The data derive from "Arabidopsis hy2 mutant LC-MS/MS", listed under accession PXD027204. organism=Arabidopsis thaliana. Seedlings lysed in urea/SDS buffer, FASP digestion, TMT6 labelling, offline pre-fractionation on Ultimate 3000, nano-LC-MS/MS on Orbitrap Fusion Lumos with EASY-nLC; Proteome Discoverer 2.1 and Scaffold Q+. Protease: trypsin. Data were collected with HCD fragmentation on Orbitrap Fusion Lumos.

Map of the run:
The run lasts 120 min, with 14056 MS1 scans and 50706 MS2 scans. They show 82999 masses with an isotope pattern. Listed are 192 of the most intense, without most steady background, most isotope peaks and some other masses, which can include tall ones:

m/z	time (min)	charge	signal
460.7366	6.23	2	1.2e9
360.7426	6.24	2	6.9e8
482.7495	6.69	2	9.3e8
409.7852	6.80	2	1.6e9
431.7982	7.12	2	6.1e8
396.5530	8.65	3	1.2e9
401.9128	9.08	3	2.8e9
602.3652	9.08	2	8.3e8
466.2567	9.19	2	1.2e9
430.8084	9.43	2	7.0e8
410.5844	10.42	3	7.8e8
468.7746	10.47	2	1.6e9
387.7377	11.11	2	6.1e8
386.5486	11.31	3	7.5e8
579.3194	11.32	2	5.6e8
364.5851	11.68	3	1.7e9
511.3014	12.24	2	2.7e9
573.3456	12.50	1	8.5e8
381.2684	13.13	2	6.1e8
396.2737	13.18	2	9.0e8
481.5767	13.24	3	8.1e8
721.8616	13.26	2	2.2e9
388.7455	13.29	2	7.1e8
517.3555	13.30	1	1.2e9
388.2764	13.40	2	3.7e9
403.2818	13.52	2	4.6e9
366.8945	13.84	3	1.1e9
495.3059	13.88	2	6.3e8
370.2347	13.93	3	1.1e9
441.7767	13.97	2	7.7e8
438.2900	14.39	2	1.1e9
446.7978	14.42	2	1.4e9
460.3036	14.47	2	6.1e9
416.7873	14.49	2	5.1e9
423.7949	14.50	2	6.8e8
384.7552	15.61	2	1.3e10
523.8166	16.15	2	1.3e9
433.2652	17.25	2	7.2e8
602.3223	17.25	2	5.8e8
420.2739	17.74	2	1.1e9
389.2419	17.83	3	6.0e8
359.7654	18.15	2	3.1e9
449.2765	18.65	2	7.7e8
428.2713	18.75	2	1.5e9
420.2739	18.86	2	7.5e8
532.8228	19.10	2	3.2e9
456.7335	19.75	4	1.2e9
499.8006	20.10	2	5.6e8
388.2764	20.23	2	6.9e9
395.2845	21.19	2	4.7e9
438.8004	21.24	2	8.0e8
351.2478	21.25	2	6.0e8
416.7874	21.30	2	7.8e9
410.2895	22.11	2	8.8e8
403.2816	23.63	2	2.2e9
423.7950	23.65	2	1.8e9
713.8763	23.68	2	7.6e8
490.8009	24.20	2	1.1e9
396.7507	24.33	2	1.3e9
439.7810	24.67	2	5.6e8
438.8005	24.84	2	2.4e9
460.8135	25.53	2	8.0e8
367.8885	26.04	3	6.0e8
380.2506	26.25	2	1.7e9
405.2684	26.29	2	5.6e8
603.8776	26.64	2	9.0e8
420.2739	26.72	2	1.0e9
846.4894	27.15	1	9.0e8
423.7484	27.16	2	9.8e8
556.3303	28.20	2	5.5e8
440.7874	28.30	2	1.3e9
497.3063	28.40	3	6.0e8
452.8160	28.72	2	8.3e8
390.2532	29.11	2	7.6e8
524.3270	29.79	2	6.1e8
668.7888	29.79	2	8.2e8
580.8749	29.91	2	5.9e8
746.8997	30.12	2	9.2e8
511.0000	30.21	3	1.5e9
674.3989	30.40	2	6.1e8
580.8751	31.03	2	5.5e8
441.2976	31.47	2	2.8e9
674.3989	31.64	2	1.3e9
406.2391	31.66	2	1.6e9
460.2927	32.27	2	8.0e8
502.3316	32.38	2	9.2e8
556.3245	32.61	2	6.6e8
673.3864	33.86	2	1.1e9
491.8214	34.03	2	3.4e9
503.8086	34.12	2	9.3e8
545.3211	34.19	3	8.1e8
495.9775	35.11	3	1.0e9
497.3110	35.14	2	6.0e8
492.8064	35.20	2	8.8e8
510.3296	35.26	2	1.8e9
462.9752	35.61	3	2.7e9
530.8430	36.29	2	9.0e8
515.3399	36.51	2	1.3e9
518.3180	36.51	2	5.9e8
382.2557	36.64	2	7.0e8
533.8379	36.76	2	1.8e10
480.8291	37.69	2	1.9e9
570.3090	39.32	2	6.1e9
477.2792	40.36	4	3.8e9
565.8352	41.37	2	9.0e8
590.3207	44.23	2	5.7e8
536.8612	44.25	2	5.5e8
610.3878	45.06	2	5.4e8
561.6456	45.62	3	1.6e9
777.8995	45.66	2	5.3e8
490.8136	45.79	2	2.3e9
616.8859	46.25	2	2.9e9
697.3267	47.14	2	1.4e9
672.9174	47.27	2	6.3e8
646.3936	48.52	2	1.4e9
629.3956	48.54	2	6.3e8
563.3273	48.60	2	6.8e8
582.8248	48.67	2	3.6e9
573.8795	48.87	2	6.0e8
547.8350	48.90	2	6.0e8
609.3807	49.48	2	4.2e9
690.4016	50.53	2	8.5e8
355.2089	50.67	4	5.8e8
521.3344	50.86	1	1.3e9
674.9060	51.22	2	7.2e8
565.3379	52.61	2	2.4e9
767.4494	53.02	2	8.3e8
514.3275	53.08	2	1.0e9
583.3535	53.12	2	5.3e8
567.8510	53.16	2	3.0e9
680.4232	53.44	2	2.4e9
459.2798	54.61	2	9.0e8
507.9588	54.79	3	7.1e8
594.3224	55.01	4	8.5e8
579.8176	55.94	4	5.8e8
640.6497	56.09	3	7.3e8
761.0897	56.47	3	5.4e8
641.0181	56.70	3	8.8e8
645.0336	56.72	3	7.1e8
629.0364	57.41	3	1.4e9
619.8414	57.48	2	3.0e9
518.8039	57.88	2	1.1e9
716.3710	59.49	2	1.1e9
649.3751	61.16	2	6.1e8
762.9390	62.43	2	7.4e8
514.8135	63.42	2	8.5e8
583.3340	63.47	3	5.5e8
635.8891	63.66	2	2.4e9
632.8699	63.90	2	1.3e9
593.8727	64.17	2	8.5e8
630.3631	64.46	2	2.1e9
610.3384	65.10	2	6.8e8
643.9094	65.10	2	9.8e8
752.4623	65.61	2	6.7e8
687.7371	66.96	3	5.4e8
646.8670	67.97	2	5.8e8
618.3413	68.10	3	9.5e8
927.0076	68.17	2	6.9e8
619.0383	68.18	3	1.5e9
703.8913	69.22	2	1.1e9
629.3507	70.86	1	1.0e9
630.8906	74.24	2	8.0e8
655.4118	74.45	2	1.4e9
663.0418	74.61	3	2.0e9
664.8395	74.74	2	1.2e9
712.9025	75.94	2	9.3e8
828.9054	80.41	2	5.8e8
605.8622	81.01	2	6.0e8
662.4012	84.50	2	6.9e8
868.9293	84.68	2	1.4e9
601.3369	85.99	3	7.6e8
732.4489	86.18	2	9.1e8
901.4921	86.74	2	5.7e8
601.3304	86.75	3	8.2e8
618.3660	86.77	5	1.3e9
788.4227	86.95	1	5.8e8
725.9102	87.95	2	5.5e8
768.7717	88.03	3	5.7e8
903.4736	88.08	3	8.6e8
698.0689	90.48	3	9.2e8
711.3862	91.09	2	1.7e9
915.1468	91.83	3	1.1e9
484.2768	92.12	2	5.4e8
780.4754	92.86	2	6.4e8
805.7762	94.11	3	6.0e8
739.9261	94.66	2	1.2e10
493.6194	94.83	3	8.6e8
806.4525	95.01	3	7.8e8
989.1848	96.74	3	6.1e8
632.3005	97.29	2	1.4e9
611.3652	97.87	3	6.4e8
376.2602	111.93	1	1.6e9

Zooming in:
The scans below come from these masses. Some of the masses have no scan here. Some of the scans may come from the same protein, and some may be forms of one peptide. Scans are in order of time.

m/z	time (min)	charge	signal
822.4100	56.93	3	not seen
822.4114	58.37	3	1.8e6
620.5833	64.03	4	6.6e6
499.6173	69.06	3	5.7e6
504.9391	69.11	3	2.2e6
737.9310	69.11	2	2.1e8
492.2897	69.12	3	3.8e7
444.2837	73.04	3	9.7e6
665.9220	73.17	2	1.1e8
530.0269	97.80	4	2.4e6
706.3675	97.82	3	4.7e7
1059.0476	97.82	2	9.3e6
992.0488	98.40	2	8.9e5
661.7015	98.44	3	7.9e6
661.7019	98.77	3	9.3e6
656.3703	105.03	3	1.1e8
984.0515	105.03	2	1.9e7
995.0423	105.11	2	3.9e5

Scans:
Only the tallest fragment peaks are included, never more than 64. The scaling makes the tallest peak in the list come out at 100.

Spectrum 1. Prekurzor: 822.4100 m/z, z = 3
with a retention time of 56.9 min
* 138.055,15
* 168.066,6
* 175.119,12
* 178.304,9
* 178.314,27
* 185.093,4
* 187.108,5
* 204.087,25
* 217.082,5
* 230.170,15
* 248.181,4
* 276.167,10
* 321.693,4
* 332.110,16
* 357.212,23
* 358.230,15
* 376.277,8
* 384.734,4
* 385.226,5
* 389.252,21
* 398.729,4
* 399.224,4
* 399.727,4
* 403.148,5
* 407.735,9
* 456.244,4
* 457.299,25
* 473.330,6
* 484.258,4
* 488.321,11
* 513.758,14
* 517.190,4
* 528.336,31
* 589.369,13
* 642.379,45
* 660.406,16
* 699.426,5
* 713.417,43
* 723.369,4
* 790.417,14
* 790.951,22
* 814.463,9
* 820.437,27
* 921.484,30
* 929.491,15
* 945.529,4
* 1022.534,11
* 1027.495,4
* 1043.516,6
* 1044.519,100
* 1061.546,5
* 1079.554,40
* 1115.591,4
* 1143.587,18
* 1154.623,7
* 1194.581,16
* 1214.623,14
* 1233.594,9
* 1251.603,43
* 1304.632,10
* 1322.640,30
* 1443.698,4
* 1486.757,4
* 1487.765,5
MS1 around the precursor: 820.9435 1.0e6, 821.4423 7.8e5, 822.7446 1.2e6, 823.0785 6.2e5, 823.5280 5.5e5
Proposed sequence: [TMT6plex]-QVANATN[Deamidated]DVAGDGTTC[Carbamidomethyl]ATVLTR
P(correct): 99%
Also possible: -
From: Chaperonin CPN60, mitochondrial (CPN60, P29197) (or a close relative)
Fragment assignments: 175.119: y1, 217.082: TN[Deamidated] internal, 230.170: whole tag, 276.167: y2, 332.110: TN[Deamidated]D internal, 358.230: b1, 389.252: y3, 403.148: ATN[Deamidated]D internal, 457.299: b2, 488.321: y4, 528.336: b3, 589.369: y5, 642.379: b4, 660.406: y6, 713.417: b5, 814.463: b6, 820.437: y7, 921.484: y8, 929.491: b7, 1022.534: y9, 1027.495: b8-NH3, 1044.519: b8, 1061.546: y10-H2O, 1079.554: y10, 1115.591: a9, 1143.587: b9, 1194.581: y11, 1214.623: b10, 1233.594: y12-H2O, 1251.603: y12, 1304.632: y13-H2O, 1322.640: y13, 1443.698: b13

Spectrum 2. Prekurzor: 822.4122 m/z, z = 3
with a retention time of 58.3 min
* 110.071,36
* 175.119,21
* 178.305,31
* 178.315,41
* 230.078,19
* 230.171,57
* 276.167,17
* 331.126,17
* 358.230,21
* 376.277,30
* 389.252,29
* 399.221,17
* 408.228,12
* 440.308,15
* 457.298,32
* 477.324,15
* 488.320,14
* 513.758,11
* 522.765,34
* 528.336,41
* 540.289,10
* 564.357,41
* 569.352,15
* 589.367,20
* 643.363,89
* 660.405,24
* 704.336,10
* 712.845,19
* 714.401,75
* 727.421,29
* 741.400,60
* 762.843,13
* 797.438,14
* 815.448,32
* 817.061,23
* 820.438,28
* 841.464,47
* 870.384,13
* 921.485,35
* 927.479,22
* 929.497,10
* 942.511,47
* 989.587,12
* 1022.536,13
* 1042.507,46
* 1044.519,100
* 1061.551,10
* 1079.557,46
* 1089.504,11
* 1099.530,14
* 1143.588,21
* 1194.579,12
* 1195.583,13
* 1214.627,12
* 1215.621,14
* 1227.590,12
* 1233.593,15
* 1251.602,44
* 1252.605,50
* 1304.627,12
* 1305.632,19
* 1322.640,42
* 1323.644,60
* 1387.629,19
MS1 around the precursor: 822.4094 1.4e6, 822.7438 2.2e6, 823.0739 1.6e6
Same precursor as scan 1. A modification may sit on another residue here, which would move the fragments between the two sites. Shared peaks include scan 1's y6, y7, y8, y9, y10, y11, y12 and y13.
Proposed sequence: [TMT6plex]-QVAN[Deamidated]ATNDVAGDGTTC[Carbamidomethyl]ATVLTR
P(correct): 99%
Also possible: -
From: Chaperonin CPN60, mitochondrial (CPN60, P29197) (or a close relative)
Fragment assignments: 175.119: y1, 230.078: ND internal, 230.171: whole tag, 276.167: y2, 331.126: TND internal, 358.230: b1, 389.252: y3, 457.298: b2, 488.320: y4, 528.336: b3, 589.367: y5, 643.363: b4, 660.405: y6, 714.401: b5, 797.438: b6-H2O, 815.448: b6, 820.438: y7, 921.485: y8, 929.497: b7, 1022.536: y9, 1044.519: b8, 1061.551: y10-H2O, 1079.557: y10, 1143.588: b9, 1194.579: y11, 1195.583: y11 iso1, 1214.627: b10, 1215.621: b10 iso1, 1233.593: y12-H2O, 1251.602: y12, 1252.605: y12 iso1, 1304.627: y13-H2O, 1322.640: y13, 1323.644: y13 iso1

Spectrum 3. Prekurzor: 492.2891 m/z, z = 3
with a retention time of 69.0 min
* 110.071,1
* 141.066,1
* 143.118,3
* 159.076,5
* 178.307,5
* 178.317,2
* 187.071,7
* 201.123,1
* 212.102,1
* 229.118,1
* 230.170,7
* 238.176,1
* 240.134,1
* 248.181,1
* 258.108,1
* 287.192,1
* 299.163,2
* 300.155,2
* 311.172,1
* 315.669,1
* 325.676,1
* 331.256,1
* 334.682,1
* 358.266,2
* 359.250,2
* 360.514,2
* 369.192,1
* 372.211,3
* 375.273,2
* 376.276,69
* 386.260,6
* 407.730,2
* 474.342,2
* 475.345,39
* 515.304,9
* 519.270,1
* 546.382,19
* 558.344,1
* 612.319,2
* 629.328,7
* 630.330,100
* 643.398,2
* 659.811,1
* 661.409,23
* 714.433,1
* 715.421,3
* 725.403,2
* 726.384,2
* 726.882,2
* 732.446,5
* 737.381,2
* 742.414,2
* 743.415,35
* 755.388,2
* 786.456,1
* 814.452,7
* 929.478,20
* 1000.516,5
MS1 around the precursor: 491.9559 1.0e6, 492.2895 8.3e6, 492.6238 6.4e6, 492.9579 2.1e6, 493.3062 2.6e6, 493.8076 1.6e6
Proposed sequence: [TMT6plex]-GVEDLADAVK[TMT6plex]
P(correct): 99%
Also possible: -
From: Chaperonin CPN60, mitochondrial (CPN60, P29197) (or a close relative)
Fragment assignments: 159.076: AD-CO internal, 187.071: AD internal, 201.123: VE-CO internal, 229.118: VE internal, 230.170: whole tag, 238.176: y2++, 258.108: ADA internal, 287.192: b1, 300.155: DLA internal, 358.266: a2, 359.250: y1-NH3, 376.276: y1, 386.260: b2, 475.345: y2, 515.304: b3, 546.382: y3, 612.319: b4-H2O, 630.330: b4, 643.398: y4-H2O, 661.409: y4, 714.433: y5-H2O, 715.421: y5-NH3, 725.403: b5-H2O, 732.446: y5, 743.415: b5, 786.456: a6, 814.452: b6, 929.478: b7, 1000.516: b8

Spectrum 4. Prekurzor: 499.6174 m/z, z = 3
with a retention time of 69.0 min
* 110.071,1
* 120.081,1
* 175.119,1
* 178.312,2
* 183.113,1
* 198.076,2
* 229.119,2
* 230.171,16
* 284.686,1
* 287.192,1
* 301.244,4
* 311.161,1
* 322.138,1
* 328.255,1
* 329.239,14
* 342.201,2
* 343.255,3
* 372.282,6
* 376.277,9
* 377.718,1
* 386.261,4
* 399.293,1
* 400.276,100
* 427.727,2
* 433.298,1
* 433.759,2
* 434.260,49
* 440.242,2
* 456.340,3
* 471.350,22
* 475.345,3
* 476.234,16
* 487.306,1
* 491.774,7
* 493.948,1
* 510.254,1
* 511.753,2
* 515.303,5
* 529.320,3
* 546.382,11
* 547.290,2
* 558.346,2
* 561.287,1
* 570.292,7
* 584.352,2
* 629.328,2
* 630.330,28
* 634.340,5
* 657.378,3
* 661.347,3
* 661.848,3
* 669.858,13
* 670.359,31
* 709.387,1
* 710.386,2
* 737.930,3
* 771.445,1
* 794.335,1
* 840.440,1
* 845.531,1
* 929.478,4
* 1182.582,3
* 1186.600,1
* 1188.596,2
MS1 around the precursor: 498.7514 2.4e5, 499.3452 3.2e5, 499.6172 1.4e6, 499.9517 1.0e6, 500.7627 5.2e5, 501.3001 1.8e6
Relative to scan 3, the neutral mass is about 21.98 Da heavier. Shared peaks include scan 3's b1, b2, b3, b4, y1, y2 and y3.
Proposed sequence: [TMT6plex]-GVEDLADAVK[TMT6plex] with a sodium ion in place of a proton (+21.982 Da) (unlocalised)
P(correct): 90%
Also possible: -
From: Chaperonin CPN60, mitochondrial (CPN60, P29197) (or a close relative)
Fragment assignments: 230.171: whole tag, 287.192: b1, 322.138: LAD[Cation:Na] internal, 342.201: y4++, 376.277: y1, 377.718: y5++, 386.261: b2, 434.260: y6++, 475.345: y2, 487.306: a3, 491.774: y7++, 515.303: b3, 546.382: y3, 547.290: y8-H2O++, 630.330: b4

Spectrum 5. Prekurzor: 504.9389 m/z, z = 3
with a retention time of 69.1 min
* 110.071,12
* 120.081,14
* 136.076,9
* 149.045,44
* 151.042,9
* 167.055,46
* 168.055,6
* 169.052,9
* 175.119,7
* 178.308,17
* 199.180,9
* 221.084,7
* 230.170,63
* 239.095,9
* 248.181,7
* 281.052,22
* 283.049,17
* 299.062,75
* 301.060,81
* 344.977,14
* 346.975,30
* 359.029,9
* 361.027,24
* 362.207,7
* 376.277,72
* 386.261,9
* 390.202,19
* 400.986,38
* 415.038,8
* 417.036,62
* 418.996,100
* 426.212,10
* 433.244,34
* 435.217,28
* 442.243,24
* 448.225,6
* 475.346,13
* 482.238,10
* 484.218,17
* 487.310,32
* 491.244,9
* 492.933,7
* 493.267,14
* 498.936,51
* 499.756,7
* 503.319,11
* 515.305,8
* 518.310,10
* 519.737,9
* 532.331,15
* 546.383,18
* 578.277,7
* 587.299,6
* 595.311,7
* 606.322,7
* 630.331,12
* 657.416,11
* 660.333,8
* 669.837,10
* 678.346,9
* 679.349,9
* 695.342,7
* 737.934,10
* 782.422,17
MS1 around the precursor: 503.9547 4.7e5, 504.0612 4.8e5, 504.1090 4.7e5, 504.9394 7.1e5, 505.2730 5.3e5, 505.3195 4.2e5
Relative to scan 3, the neutral mass is about 37.95 Da heavier. The peaks in common include scan 3's b2, b3, b4, y1, y2 and y3.
Proposed sequence: [TMT6plex]-GVEDLADAVK[TMT6plex] plus a calcium ion in place of two protons (+37.947 Da), site not determined
P(correct): 90%
Also possible: -
From: Chaperonin CPN60, mitochondrial (CPN60, P29197) (or a close relative)
Fragment assignments: 230.170: whole tag, 376.277: y1, 386.261: b2, 442.243: y6++, 475.346: y2, 487.310: a3, 491.244: y7-NH3++, 498.936: parent-H2O+++, 499.756: y7++, 515.305: b3, 546.383: y3, 630.331: b4

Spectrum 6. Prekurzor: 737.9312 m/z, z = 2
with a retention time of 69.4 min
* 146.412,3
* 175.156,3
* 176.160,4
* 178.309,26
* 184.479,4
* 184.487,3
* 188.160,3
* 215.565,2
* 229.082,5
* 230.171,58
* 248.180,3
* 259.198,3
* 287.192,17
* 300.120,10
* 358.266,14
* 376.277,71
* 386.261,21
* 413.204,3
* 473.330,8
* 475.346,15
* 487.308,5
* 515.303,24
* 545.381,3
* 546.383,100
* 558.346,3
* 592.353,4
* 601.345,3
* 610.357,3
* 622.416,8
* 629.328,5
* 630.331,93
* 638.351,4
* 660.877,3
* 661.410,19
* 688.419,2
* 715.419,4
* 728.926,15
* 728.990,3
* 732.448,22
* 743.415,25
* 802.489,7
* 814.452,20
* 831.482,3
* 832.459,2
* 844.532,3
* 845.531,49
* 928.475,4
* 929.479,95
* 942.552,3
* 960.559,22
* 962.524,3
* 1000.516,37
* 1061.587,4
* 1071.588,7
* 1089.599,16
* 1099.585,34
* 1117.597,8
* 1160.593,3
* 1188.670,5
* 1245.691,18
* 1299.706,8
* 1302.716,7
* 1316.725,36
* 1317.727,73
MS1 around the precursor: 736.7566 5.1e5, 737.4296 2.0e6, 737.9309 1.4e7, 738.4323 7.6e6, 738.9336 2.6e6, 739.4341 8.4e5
Same neutral mass as scan 3, in a different charge state and at about the same time. Recurring here: that scan's b6, b7, b8, y1, y2, y3, y4 and y5.
Proposed sequence: [TMT6plex]-GVEDLADAVK[TMT6plex]
P(correct): 99%
Also possible: -
From: Chaperonin CPN60, mitochondrial (CPN60, P29197) (or a close relative)
Fragment assignments: 230.171: whole tag, 259.198: a1, 287.192: b1, 358.266: a2, 376.277: y1, 386.261: b2, 475.346: y2, 487.308: a3, 515.303: b3, 546.383: y3, 630.331: b4, 661.410: y4, 715.419: y5-NH3, 728.926: parent-H2O++, 732.448: y5, 743.415: b5, 814.452: b6, 845.531: y6, 929.479: b7, 942.552: y7-H2O, 960.559: y7, 1000.516: b8, 1071.588: y8-H2O, 1089.599: y8, 1099.585: b9, 1188.670: y9

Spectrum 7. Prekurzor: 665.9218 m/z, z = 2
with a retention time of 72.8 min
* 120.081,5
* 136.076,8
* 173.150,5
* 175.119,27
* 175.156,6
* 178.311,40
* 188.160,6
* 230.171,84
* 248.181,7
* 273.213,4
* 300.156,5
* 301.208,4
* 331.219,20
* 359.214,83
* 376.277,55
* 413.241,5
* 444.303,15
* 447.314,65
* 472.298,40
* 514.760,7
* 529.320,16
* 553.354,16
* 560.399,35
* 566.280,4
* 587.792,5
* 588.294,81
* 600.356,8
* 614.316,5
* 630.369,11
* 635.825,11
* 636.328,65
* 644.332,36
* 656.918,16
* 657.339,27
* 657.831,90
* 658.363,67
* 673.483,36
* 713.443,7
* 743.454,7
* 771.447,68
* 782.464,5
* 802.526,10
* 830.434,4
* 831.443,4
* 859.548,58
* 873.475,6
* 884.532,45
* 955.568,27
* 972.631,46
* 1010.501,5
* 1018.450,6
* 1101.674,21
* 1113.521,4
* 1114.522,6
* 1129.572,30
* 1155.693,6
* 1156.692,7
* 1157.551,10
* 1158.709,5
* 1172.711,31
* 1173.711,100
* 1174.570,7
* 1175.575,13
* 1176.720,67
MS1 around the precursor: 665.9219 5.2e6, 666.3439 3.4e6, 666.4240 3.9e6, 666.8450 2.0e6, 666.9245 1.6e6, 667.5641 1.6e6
Proposed sequence: [TMT6plex]-EIGELIAK[TMT6plex]
P(correct): 99%
Also possible: -
From: Chaperonin CPN60, mitochondrial (CPN60, P29197) (or a close relative)
Fragment assignments: 230.171: whole tag, 300.156: IGE internal, 331.219: a1, 359.214: b1, 376.277: y1, 413.241: IGEL internal, 444.303: a2, 447.314: y2, 472.298: b2, 529.320: b3, 560.399: y3, 630.369: a4, 656.918: parent-H2O++, 658.363: b4, 673.483: y4, 743.454: a5, 771.447: b5, 802.526: y5, 859.548: y6, 884.532: b6, 955.568: b7, 972.631: y7

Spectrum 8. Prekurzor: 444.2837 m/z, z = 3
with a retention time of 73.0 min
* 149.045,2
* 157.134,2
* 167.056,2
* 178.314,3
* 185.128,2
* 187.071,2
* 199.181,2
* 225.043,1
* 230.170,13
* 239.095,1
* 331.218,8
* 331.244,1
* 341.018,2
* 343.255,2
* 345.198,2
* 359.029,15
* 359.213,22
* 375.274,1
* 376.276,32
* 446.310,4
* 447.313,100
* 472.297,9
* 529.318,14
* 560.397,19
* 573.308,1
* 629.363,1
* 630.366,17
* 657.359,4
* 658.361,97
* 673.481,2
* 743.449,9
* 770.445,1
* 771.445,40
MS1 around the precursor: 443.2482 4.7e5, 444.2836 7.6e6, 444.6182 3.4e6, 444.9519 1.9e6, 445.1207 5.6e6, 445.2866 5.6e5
Same neutral mass as scan 7, in a different charge state and at about the same time. Shared peaks include scan 7's b2, b3, b4, b5, y1, y2, y3 and y4.
Proposed sequence: [TMT6plex]-EIGELIAK[TMT6plex]
P(correct): 99%
Also possible: -
From: Chaperonin CPN60, mitochondrial (CPN60, P29197) (or a close relative)
Fragment assignments: 157.134: IA-CO internal, 185.128: IA internal, 187.071: GE internal, 230.170: whole tag, 331.218: a1, 359.213: b1, 376.276: y1, 447.313: y2, 472.297: b2, 529.318: b3, 560.397: y3, 630.366: a4, 658.361: b4, 673.481: y4, 743.449: a5, 771.445: b5

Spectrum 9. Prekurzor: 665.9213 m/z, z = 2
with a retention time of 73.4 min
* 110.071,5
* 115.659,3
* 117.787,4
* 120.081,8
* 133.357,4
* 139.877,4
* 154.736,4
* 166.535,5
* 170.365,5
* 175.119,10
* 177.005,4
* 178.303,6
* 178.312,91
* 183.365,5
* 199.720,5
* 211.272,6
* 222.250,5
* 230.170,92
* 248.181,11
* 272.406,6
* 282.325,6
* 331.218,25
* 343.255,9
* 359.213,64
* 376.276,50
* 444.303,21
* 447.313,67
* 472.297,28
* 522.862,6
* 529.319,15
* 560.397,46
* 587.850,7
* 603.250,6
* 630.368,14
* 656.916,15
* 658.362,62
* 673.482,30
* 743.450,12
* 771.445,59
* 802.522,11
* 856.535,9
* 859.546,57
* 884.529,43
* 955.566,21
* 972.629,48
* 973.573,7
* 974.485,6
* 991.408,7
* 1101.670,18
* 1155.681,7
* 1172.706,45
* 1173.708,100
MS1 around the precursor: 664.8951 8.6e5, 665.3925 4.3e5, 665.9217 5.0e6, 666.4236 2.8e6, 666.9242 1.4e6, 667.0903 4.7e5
Same precursor as scan 7. Shared peaks include that scan's b7, y1, y2, y3, y4, y5, y6 and y7.
Proposed sequence: [TMT6plex]-EIGELIAK[TMT6plex]
P(correct): 99%
Also possible: -
From: Chaperonin CPN60, mitochondrial (CPN60, P29197) (or a close relative)
Fragment assignments: 230.170: whole tag, 331.218: a1, 359.213: b1, 376.276: y1, 444.303: a2, 447.313: y2, 472.297: b2, 529.319: b3, 560.397: y3, 630.368: a4, 656.916: parent-H2O++, 658.362: b4, 673.482: y4, 743.450: a5, 771.445: b5, 802.522: y5, 856.535: a6, 859.546: y6, 884.529: b6, 955.566: b7, 972.629: y7

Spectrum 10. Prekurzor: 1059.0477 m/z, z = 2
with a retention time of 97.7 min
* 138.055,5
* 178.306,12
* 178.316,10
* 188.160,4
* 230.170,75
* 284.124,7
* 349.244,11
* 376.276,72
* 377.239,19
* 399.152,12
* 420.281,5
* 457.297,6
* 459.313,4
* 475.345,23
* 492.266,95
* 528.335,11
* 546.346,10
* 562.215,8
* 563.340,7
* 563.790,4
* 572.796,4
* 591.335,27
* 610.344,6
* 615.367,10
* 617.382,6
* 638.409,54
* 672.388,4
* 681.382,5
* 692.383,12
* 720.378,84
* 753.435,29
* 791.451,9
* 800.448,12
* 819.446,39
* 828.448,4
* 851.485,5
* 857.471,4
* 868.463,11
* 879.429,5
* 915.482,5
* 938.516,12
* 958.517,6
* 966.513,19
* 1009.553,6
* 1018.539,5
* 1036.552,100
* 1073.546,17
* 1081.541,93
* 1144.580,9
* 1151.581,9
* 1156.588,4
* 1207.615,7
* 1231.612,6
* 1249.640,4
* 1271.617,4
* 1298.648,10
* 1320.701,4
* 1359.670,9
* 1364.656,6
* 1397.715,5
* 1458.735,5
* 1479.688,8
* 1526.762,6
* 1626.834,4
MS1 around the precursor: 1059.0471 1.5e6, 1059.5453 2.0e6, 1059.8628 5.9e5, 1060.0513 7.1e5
Proposed sequence: [TMT6plex]-FDVEVFDPADDYVK[TMT6plex]
P(correct): 99%
Also possible: -
From: Probable phosphoglucomutase, cytoplasmic 1 (At1g23190, O49299)
Fragment assignments: 230.170: whole tag, 284.124: DPA internal, 349.244: a1, 376.276: y1, 377.239: b1, 399.152: DPAD internal, 475.345: y2, 492.266: b2, 562.215: PADDY internal, 563.340: a3, 591.335: b3, 638.409: y3, 692.383: a4, 720.378: b4, 753.435: y4, 791.451: a5, 819.446: b5, 868.463: y5, 938.516: a6, 966.513: b6, 1018.539: y7-H2O, 1036.552: y7, 1081.541: b7, 1151.581: y8, 1231.612: b9-H2O, 1249.640: b9, 1298.648: y9, 1364.656: b10, 1397.715: y10, 1479.688: b11, 1526.762: y11

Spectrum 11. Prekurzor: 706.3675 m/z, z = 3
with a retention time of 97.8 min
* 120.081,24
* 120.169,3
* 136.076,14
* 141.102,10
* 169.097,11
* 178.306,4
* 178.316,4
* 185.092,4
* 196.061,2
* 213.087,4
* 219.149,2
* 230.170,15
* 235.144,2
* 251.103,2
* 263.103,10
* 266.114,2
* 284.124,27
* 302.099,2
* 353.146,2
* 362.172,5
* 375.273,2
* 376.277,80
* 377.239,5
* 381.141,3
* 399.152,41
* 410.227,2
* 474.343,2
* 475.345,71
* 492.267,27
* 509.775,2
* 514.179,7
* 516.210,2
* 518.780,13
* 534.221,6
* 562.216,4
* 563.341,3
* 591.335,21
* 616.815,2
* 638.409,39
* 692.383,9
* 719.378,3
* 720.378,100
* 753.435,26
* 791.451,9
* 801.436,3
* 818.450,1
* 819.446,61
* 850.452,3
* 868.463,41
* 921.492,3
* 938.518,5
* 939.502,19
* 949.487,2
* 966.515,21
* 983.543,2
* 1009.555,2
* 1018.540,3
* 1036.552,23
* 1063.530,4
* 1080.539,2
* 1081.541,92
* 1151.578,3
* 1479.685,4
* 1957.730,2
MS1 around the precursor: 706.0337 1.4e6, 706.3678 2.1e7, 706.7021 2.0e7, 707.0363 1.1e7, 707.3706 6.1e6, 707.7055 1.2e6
Same neutral mass as scan 10, in a different charge state and at about the same time. Recurring here: that scan's b11, y1, y2, y3, y4, y5, y7 and y8.
Proposed sequence: [TMT6plex]-FDVEVFDPADDYVK[TMT6plex]
P(correct): 99%
Also possible: -
From: Probable phosphoglucomutase, cytoplasmic 1 (At1g23190, O49299)
Fragment assignments: 120.081: Imm-F, 136.076: Imm-Y, 141.102: PA-CO internal, 169.097: PA internal, 185.092: DP-CO internal, 213.087: DP internal, 230.170: whole tag, 263.103: FD internal, 284.124: DPA internal, 302.099: ADD internal, 362.172: VFD internal, 376.277: y1, 377.239: b1, 399.152: DPAD internal, 475.345: y2, 492.267: b2, 509.775: y7-H2O++, 518.780: y7++, 562.216: PADDY internal, 563.341: a3, 591.335: b3, 638.409: y3, 692.383: a4, 720.378: b4, 753.435: y4, 791.451: a5, 801.436: b5-H2O, 819.446: b5, 850.452: y5-H2O, 868.463: y5, 921.492: y6-H2O, 938.518: a6, 939.502: y6, 966.515: b6, 1018.540: y7-H2O, 1036.552: y7, 1063.530: b7-H2O, 1081.541: b7, 1151.578: y8, 1479.685: b11

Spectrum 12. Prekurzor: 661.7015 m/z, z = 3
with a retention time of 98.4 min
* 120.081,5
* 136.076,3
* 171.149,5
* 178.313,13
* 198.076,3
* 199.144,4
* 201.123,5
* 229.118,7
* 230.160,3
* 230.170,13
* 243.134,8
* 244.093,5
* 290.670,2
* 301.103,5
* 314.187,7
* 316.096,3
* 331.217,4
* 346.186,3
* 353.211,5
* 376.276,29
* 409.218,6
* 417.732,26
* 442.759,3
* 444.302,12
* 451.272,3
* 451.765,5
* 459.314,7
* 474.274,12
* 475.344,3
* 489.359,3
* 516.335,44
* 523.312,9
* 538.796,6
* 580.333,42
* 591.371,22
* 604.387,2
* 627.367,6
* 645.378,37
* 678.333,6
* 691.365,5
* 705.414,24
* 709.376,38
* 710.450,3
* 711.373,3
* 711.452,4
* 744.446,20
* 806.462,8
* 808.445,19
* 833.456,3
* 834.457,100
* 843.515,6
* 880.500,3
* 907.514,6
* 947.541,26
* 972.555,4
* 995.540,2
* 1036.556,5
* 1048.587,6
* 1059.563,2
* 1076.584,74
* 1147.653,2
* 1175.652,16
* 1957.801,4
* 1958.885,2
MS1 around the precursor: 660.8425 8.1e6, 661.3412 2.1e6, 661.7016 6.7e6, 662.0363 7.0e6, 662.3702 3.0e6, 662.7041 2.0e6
Proposed sequence: [TMT6plex]-TLFNELEVVEGM[Oxidation]K[TMT6plex]
P(correct): 99%
Also possible: -
From: Chaperonin CPN60, mitochondrial (CPN60, P29197) (or a close relative)
Fragment assignments: 120.081: Imm-F, 171.149: VV-CO internal, 199.144: VV internal, 201.123: EV-CO internal, 229.118: EV internal, 230.170: whole tag, 243.134: EL internal, 244.093: NE internal, 290.670: y3++, 331.217: b1, 346.186: y4-H2O++, 376.276: y1, 444.302: b2, 459.314: y2-CH4SO, 516.335: y3-CH4SO, 523.312: y2, 580.333: y3, 591.371: b3, 645.378: y4-CH4SO, 691.365: y4-H2O, 705.414: b4, 709.376: y4, 744.446: y5-CH4SO, 806.462: a5, 808.445: y5, 834.457: b5, 843.515: y6-CH4SO, 907.514: y6, 947.541: b6, 972.555: y7-CH4SO, 1036.556: y7, 1048.587: a7, 1059.563: b7-NH3, 1076.584: b7, 1147.653: a8, 1175.652: b8

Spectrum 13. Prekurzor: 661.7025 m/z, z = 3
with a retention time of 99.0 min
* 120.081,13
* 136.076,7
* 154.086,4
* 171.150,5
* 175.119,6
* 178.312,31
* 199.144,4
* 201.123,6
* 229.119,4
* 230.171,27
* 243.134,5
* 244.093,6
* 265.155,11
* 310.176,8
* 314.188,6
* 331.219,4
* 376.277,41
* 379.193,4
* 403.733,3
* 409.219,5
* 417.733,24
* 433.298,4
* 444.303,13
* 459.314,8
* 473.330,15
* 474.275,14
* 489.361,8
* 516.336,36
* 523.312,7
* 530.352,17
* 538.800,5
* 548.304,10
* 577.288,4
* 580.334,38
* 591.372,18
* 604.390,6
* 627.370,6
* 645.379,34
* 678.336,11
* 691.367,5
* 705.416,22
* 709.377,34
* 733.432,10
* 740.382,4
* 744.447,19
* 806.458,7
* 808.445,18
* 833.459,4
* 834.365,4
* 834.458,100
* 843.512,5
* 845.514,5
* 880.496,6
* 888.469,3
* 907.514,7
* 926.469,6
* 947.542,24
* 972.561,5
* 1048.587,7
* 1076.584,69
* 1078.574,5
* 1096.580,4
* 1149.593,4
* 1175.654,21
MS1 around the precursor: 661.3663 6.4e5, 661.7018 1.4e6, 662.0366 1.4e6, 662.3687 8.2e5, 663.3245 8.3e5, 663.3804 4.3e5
The same precursor as scan 12. Recurring here: scan 12's b7, b8, y1, y2, y3, y4, y5 and y6.
Proposed sequence: [TMT6plex]-TLFNELEVVEGM[Oxidation]K[TMT6plex]
P(correct): 99%
Also possible: -
From: Chaperonin CPN60, mitochondrial (CPN60, P29197) (or a close relative)
Fragment assignments: 120.081: Imm-F, 171.150: VV-CO internal, 199.144: VV internal, 201.123: EV-CO internal, 229.119: EV internal, 230.171: whole tag, 243.134: EL internal, 244.093: NE internal, 331.219: b1, 376.277: y1, 444.303: b2, 459.314: y2-CH4SO, 516.336: y3-CH4SO, 523.312: y2, 580.334: y3, 591.372: b3, 645.379: y4-CH4SO, 691.367: y4-H2O, 705.416: b4, 709.377: y4, 744.447: y5-CH4SO, 806.458: a5, 808.445: y5, 834.458: b5, 843.512: y6-CH4SO, 907.514: y6, 947.542: b6, 972.561: y7-CH4SO, 1048.587: a7, 1076.584: b7, 1175.654: b8

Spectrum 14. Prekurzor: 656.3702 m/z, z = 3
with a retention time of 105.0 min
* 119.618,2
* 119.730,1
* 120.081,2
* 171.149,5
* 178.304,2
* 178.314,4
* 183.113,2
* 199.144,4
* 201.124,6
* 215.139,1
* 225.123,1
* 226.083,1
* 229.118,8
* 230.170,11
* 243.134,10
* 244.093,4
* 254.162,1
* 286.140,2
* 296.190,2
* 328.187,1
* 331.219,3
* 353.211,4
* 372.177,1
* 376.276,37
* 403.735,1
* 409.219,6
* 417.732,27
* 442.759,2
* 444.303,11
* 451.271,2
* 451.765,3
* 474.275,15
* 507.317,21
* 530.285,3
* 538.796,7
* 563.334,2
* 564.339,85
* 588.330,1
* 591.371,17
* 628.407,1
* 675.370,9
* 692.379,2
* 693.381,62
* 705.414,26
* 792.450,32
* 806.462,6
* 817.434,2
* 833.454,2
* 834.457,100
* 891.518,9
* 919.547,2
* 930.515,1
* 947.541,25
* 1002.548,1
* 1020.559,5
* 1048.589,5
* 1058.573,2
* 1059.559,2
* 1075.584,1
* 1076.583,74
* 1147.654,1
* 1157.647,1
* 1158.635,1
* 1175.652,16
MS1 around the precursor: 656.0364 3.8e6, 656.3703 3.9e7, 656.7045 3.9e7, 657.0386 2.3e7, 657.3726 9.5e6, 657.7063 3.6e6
Compared with scan 12, this peptide measures about 15.99 Da lighter. Recurring here: scan 12's b2, b3, b4, b5, b6, b7, b8 and y1. Shifted by that mass: that scan's y2 to 507.317, y3 to 564.339, y4 to 693.381, y5 to 792.450, y6 to 891.518.
Proposed sequence: [TMT6plex]-TLFNELEVVEGMK[TMT6plex]
P(correct): 99%
Also possible: -
From: Chaperonin CPN60, mitochondrial (CPN60, P29197) (or a close relative)
Fragment assignments: 120.081: Imm-F, 171.149: VV-CO internal, 199.144: VV internal, 201.124: EV-CO internal, 215.139: EL-CO internal, 225.123: EL-H2O internal, 226.083: NE-H2O internal, 229.118: EV internal, 230.170: whole tag, 243.134: EL internal, 244.093: NE internal, 254.162: y2++, 286.140: VEG internal, 328.187: EVV internal, 331.219: b1, 372.177: ELE internal, 376.276: y1, 444.303: b2, 507.317: y2, 564.339: y3, 591.371: b3, 675.370: y4-H2O, 693.381: y4, 705.414: b4, 792.450: y5, 806.462: a5, 817.434: b5-NH3, 834.457: b5, 891.518: y6, 919.547: a6, 930.515: b6-NH3, 947.541: b6, 1002.548: y7-H2O, 1020.559: y7, 1048.589: a7, 1058.573: b7-H2O, 1059.559: b7-NH3, 1076.583: b7, 1147.654: a8, 1157.647: b8-H2O, 1158.635: b8-NH3, 1175.652: b8

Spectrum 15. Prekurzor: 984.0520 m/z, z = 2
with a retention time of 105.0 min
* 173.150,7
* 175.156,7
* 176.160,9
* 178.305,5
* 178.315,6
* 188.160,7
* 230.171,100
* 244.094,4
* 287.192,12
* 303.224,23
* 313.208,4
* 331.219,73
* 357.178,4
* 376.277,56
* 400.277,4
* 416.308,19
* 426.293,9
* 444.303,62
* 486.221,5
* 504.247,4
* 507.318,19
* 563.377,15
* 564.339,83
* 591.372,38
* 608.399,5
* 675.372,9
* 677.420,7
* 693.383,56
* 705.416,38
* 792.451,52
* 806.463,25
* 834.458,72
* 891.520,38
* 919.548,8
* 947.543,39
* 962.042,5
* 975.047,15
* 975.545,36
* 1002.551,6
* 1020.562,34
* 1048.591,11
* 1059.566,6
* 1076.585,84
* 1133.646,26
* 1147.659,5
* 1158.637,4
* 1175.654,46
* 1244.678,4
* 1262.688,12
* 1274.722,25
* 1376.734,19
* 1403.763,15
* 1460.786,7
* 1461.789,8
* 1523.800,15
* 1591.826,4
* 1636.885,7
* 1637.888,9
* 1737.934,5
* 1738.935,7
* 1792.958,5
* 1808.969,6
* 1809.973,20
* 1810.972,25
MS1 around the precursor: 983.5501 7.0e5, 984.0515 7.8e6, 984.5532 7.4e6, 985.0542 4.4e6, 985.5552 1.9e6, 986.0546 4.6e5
Same neutral mass as scan 14, in a different charge state and at about the same time. The peaks in common include that scan's b8, y1, y2, y3, y4, y5, y6 and y7.
Proposed sequence: [TMT6plex]-TLFNELEVVEGMK[TMT6plex]
P(correct): 99%
Also possible: -
From: Chaperonin CPN60, mitochondrial (CPN60, P29197) (or a close relative)
Fragment assignments: 230.171: whole tag, 244.094: NE internal, 303.224: a1, 331.219: b1, 357.178: NEL internal, 376.277: y1, 416.308: a2, 426.293: b2-H2O, 444.303: b2, 486.221: NELE internal, 504.247: LFNE internal, 507.318: y2, 563.377: a3, 564.339: y3, 591.372: b3, 675.372: y4-H2O, 677.420: a4, 693.383: y4, 705.416: b4, 792.451: y5, 806.463: a5, 834.458: b5, 891.520: y6, 919.548: a6, 947.543: b6, 975.047: parent-H2O++, 975.545: parent-NH3++, 1002.551: y7-H2O, 1020.562: y7, 1048.591: a7, 1059.566: b7-NH3, 1076.585: b7, 1133.646: y8, 1147.659: a8, 1158.637: b8-NH3, 1175.654: b8, 1244.678: y9-H2O, 1262.688: y9, 1274.722: b9, 1376.734: y10, 1403.763: b10, 1460.786: b11, 1461.789: b11 iso1, 1523.800: y11, 1591.826: b12, 1636.885: y12, 1637.888: y12 iso1

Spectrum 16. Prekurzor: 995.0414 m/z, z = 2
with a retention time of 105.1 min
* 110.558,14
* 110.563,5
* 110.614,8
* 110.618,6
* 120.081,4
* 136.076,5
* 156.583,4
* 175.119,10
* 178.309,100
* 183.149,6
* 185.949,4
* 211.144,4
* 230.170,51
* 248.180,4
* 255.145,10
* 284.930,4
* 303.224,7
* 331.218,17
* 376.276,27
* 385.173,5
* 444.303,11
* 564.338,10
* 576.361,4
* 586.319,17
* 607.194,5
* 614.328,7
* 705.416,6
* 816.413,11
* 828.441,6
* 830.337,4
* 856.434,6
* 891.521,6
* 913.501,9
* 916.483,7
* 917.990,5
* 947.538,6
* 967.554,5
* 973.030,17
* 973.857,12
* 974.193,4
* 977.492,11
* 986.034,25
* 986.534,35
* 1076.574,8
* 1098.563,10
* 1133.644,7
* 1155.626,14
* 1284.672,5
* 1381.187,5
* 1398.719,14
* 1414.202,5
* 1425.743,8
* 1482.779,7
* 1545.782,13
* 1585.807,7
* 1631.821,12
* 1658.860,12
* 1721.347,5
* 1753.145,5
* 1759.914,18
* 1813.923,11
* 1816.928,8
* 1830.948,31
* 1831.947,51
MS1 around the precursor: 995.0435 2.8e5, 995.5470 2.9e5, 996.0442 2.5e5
Compared with scan 15, this peptide measures about 21.98 Da heavier. Recurring here: scan 15's b1, b2, b4, b6, y1, y3 and y6. Shifted by that mass: that scan's b7 to 1098.563, b10 to 1425.743, b11 to 1482.779, y8 to 1155.626, y9 to 1284.672.
Proposed sequence: [TMT6plex]-TLFNELEVVEGMK[TMT6plex] with a sodium ion in place of a proton (+21.982 Da); the site is not settled
P(correct): 90%
Also possible: -
From: Chaperonin CPN60, mitochondrial (CPN60, P29197) (or a close relative)
Fragment assignments: 120.081: Imm-F, 230.170: whole tag, 303.224: a1, 331.218: b1, 376.276: y1, 444.303: b2, 564.338: y3, 705.416: b4, 891.521: y6, 947.538: b6, 986.034: parent-H2O++, 986.534: parent-NH3++, 1098.563: b7, 1155.626: y8, 1284.672: y9, 1398.719: y10, 1425.743: b10, 1482.779: b11, 1545.782: y11, 1658.860: y12

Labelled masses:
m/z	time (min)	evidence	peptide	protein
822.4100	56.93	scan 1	[TMT6plex]-QVANATN[Deamidated]DVAGDGTTC[Carbamidomethyl]ATVLTR	CPN60 (or a close relative)
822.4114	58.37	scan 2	[TMT6plex]-QVAN[Deamidated]ATNDVAGDGTTC[Carbamidomethyl]ATVLTR	CPN60 (or a close relative)
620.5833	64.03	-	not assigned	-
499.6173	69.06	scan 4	[TMT6plex]-GVEDLADAVK[TMT6plex], carrying a sodium ion in place of a proton (+21.982 Da) at an undetermined site	CPN60 (or a close relative)
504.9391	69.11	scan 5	[TMT6plex]-GVEDLADAVK[TMT6plex] with a calcium ion in place of two protons (+37.947 Da) (unlocalised)	CPN60 (or a close relative)
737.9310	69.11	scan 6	[TMT6plex]-GVEDLADAVK[TMT6plex]	CPN60 (or a close relative)
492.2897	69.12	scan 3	[TMT6plex]-GVEDLADAVK[TMT6plex]	CPN60 (or a close relative)
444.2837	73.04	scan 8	[TMT6plex]-EIGELIAK[TMT6plex]	CPN60 (or a close relative)
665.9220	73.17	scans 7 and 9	[TMT6plex]-EIGELIAK[TMT6plex]	CPN60 (or a close relative)
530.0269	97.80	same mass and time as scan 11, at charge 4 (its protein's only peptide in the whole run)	[TMT6plex]-FDVEVFDPADDYVK[TMT6plex]	At1g23190 (rests on one peptide)
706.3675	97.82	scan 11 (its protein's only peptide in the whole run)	[TMT6plex]-FDVEVFDPADDYVK[TMT6plex]	At1g23190 (rests on one peptide)
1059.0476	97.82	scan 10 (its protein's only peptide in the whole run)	[TMT6plex]-FDVEVFDPADDYVK[TMT6plex]	At1g23190 (rests on one peptide)
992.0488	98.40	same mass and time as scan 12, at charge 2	[TMT6plex]-TLFNELEVVEGM[Oxidation]K[TMT6plex]	CPN60 (or a close relative)
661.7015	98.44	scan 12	[TMT6plex]-TLFNELEVVEGM[Oxidation]K[TMT6plex]	CPN60 (or a close relative)
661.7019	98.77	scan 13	[TMT6plex]-TLFNELEVVEGM[Oxidation]K[TMT6plex]	CPN60 (or a close relative)
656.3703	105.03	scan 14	[TMT6plex]-TLFNELEVVEGMK[TMT6plex]	CPN60 (or a close relative)
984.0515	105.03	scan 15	[TMT6plex]-TLFNELEVVEGMK[TMT6plex]	CPN60 (or a close relative)
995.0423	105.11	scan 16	[TMT6plex]-TLFNELEVVEGMK[TMT6plex], carrying a sodium ion in place of a proton (+21.982 Da) at an undetermined site	CPN60 (or a close relative)

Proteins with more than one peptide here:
- Scans 1, 2, 3, 4, 5, 6, 7, 8, 9, 12, 13, 14, 15 and 16: 4 peptides of Chaperonin CPN60, mitochondrial (CPN60, P29197). These scans cover residues 49-58, 106-127, 187-194 and 212-224 of its 577 residues. Each could also come from a close relative.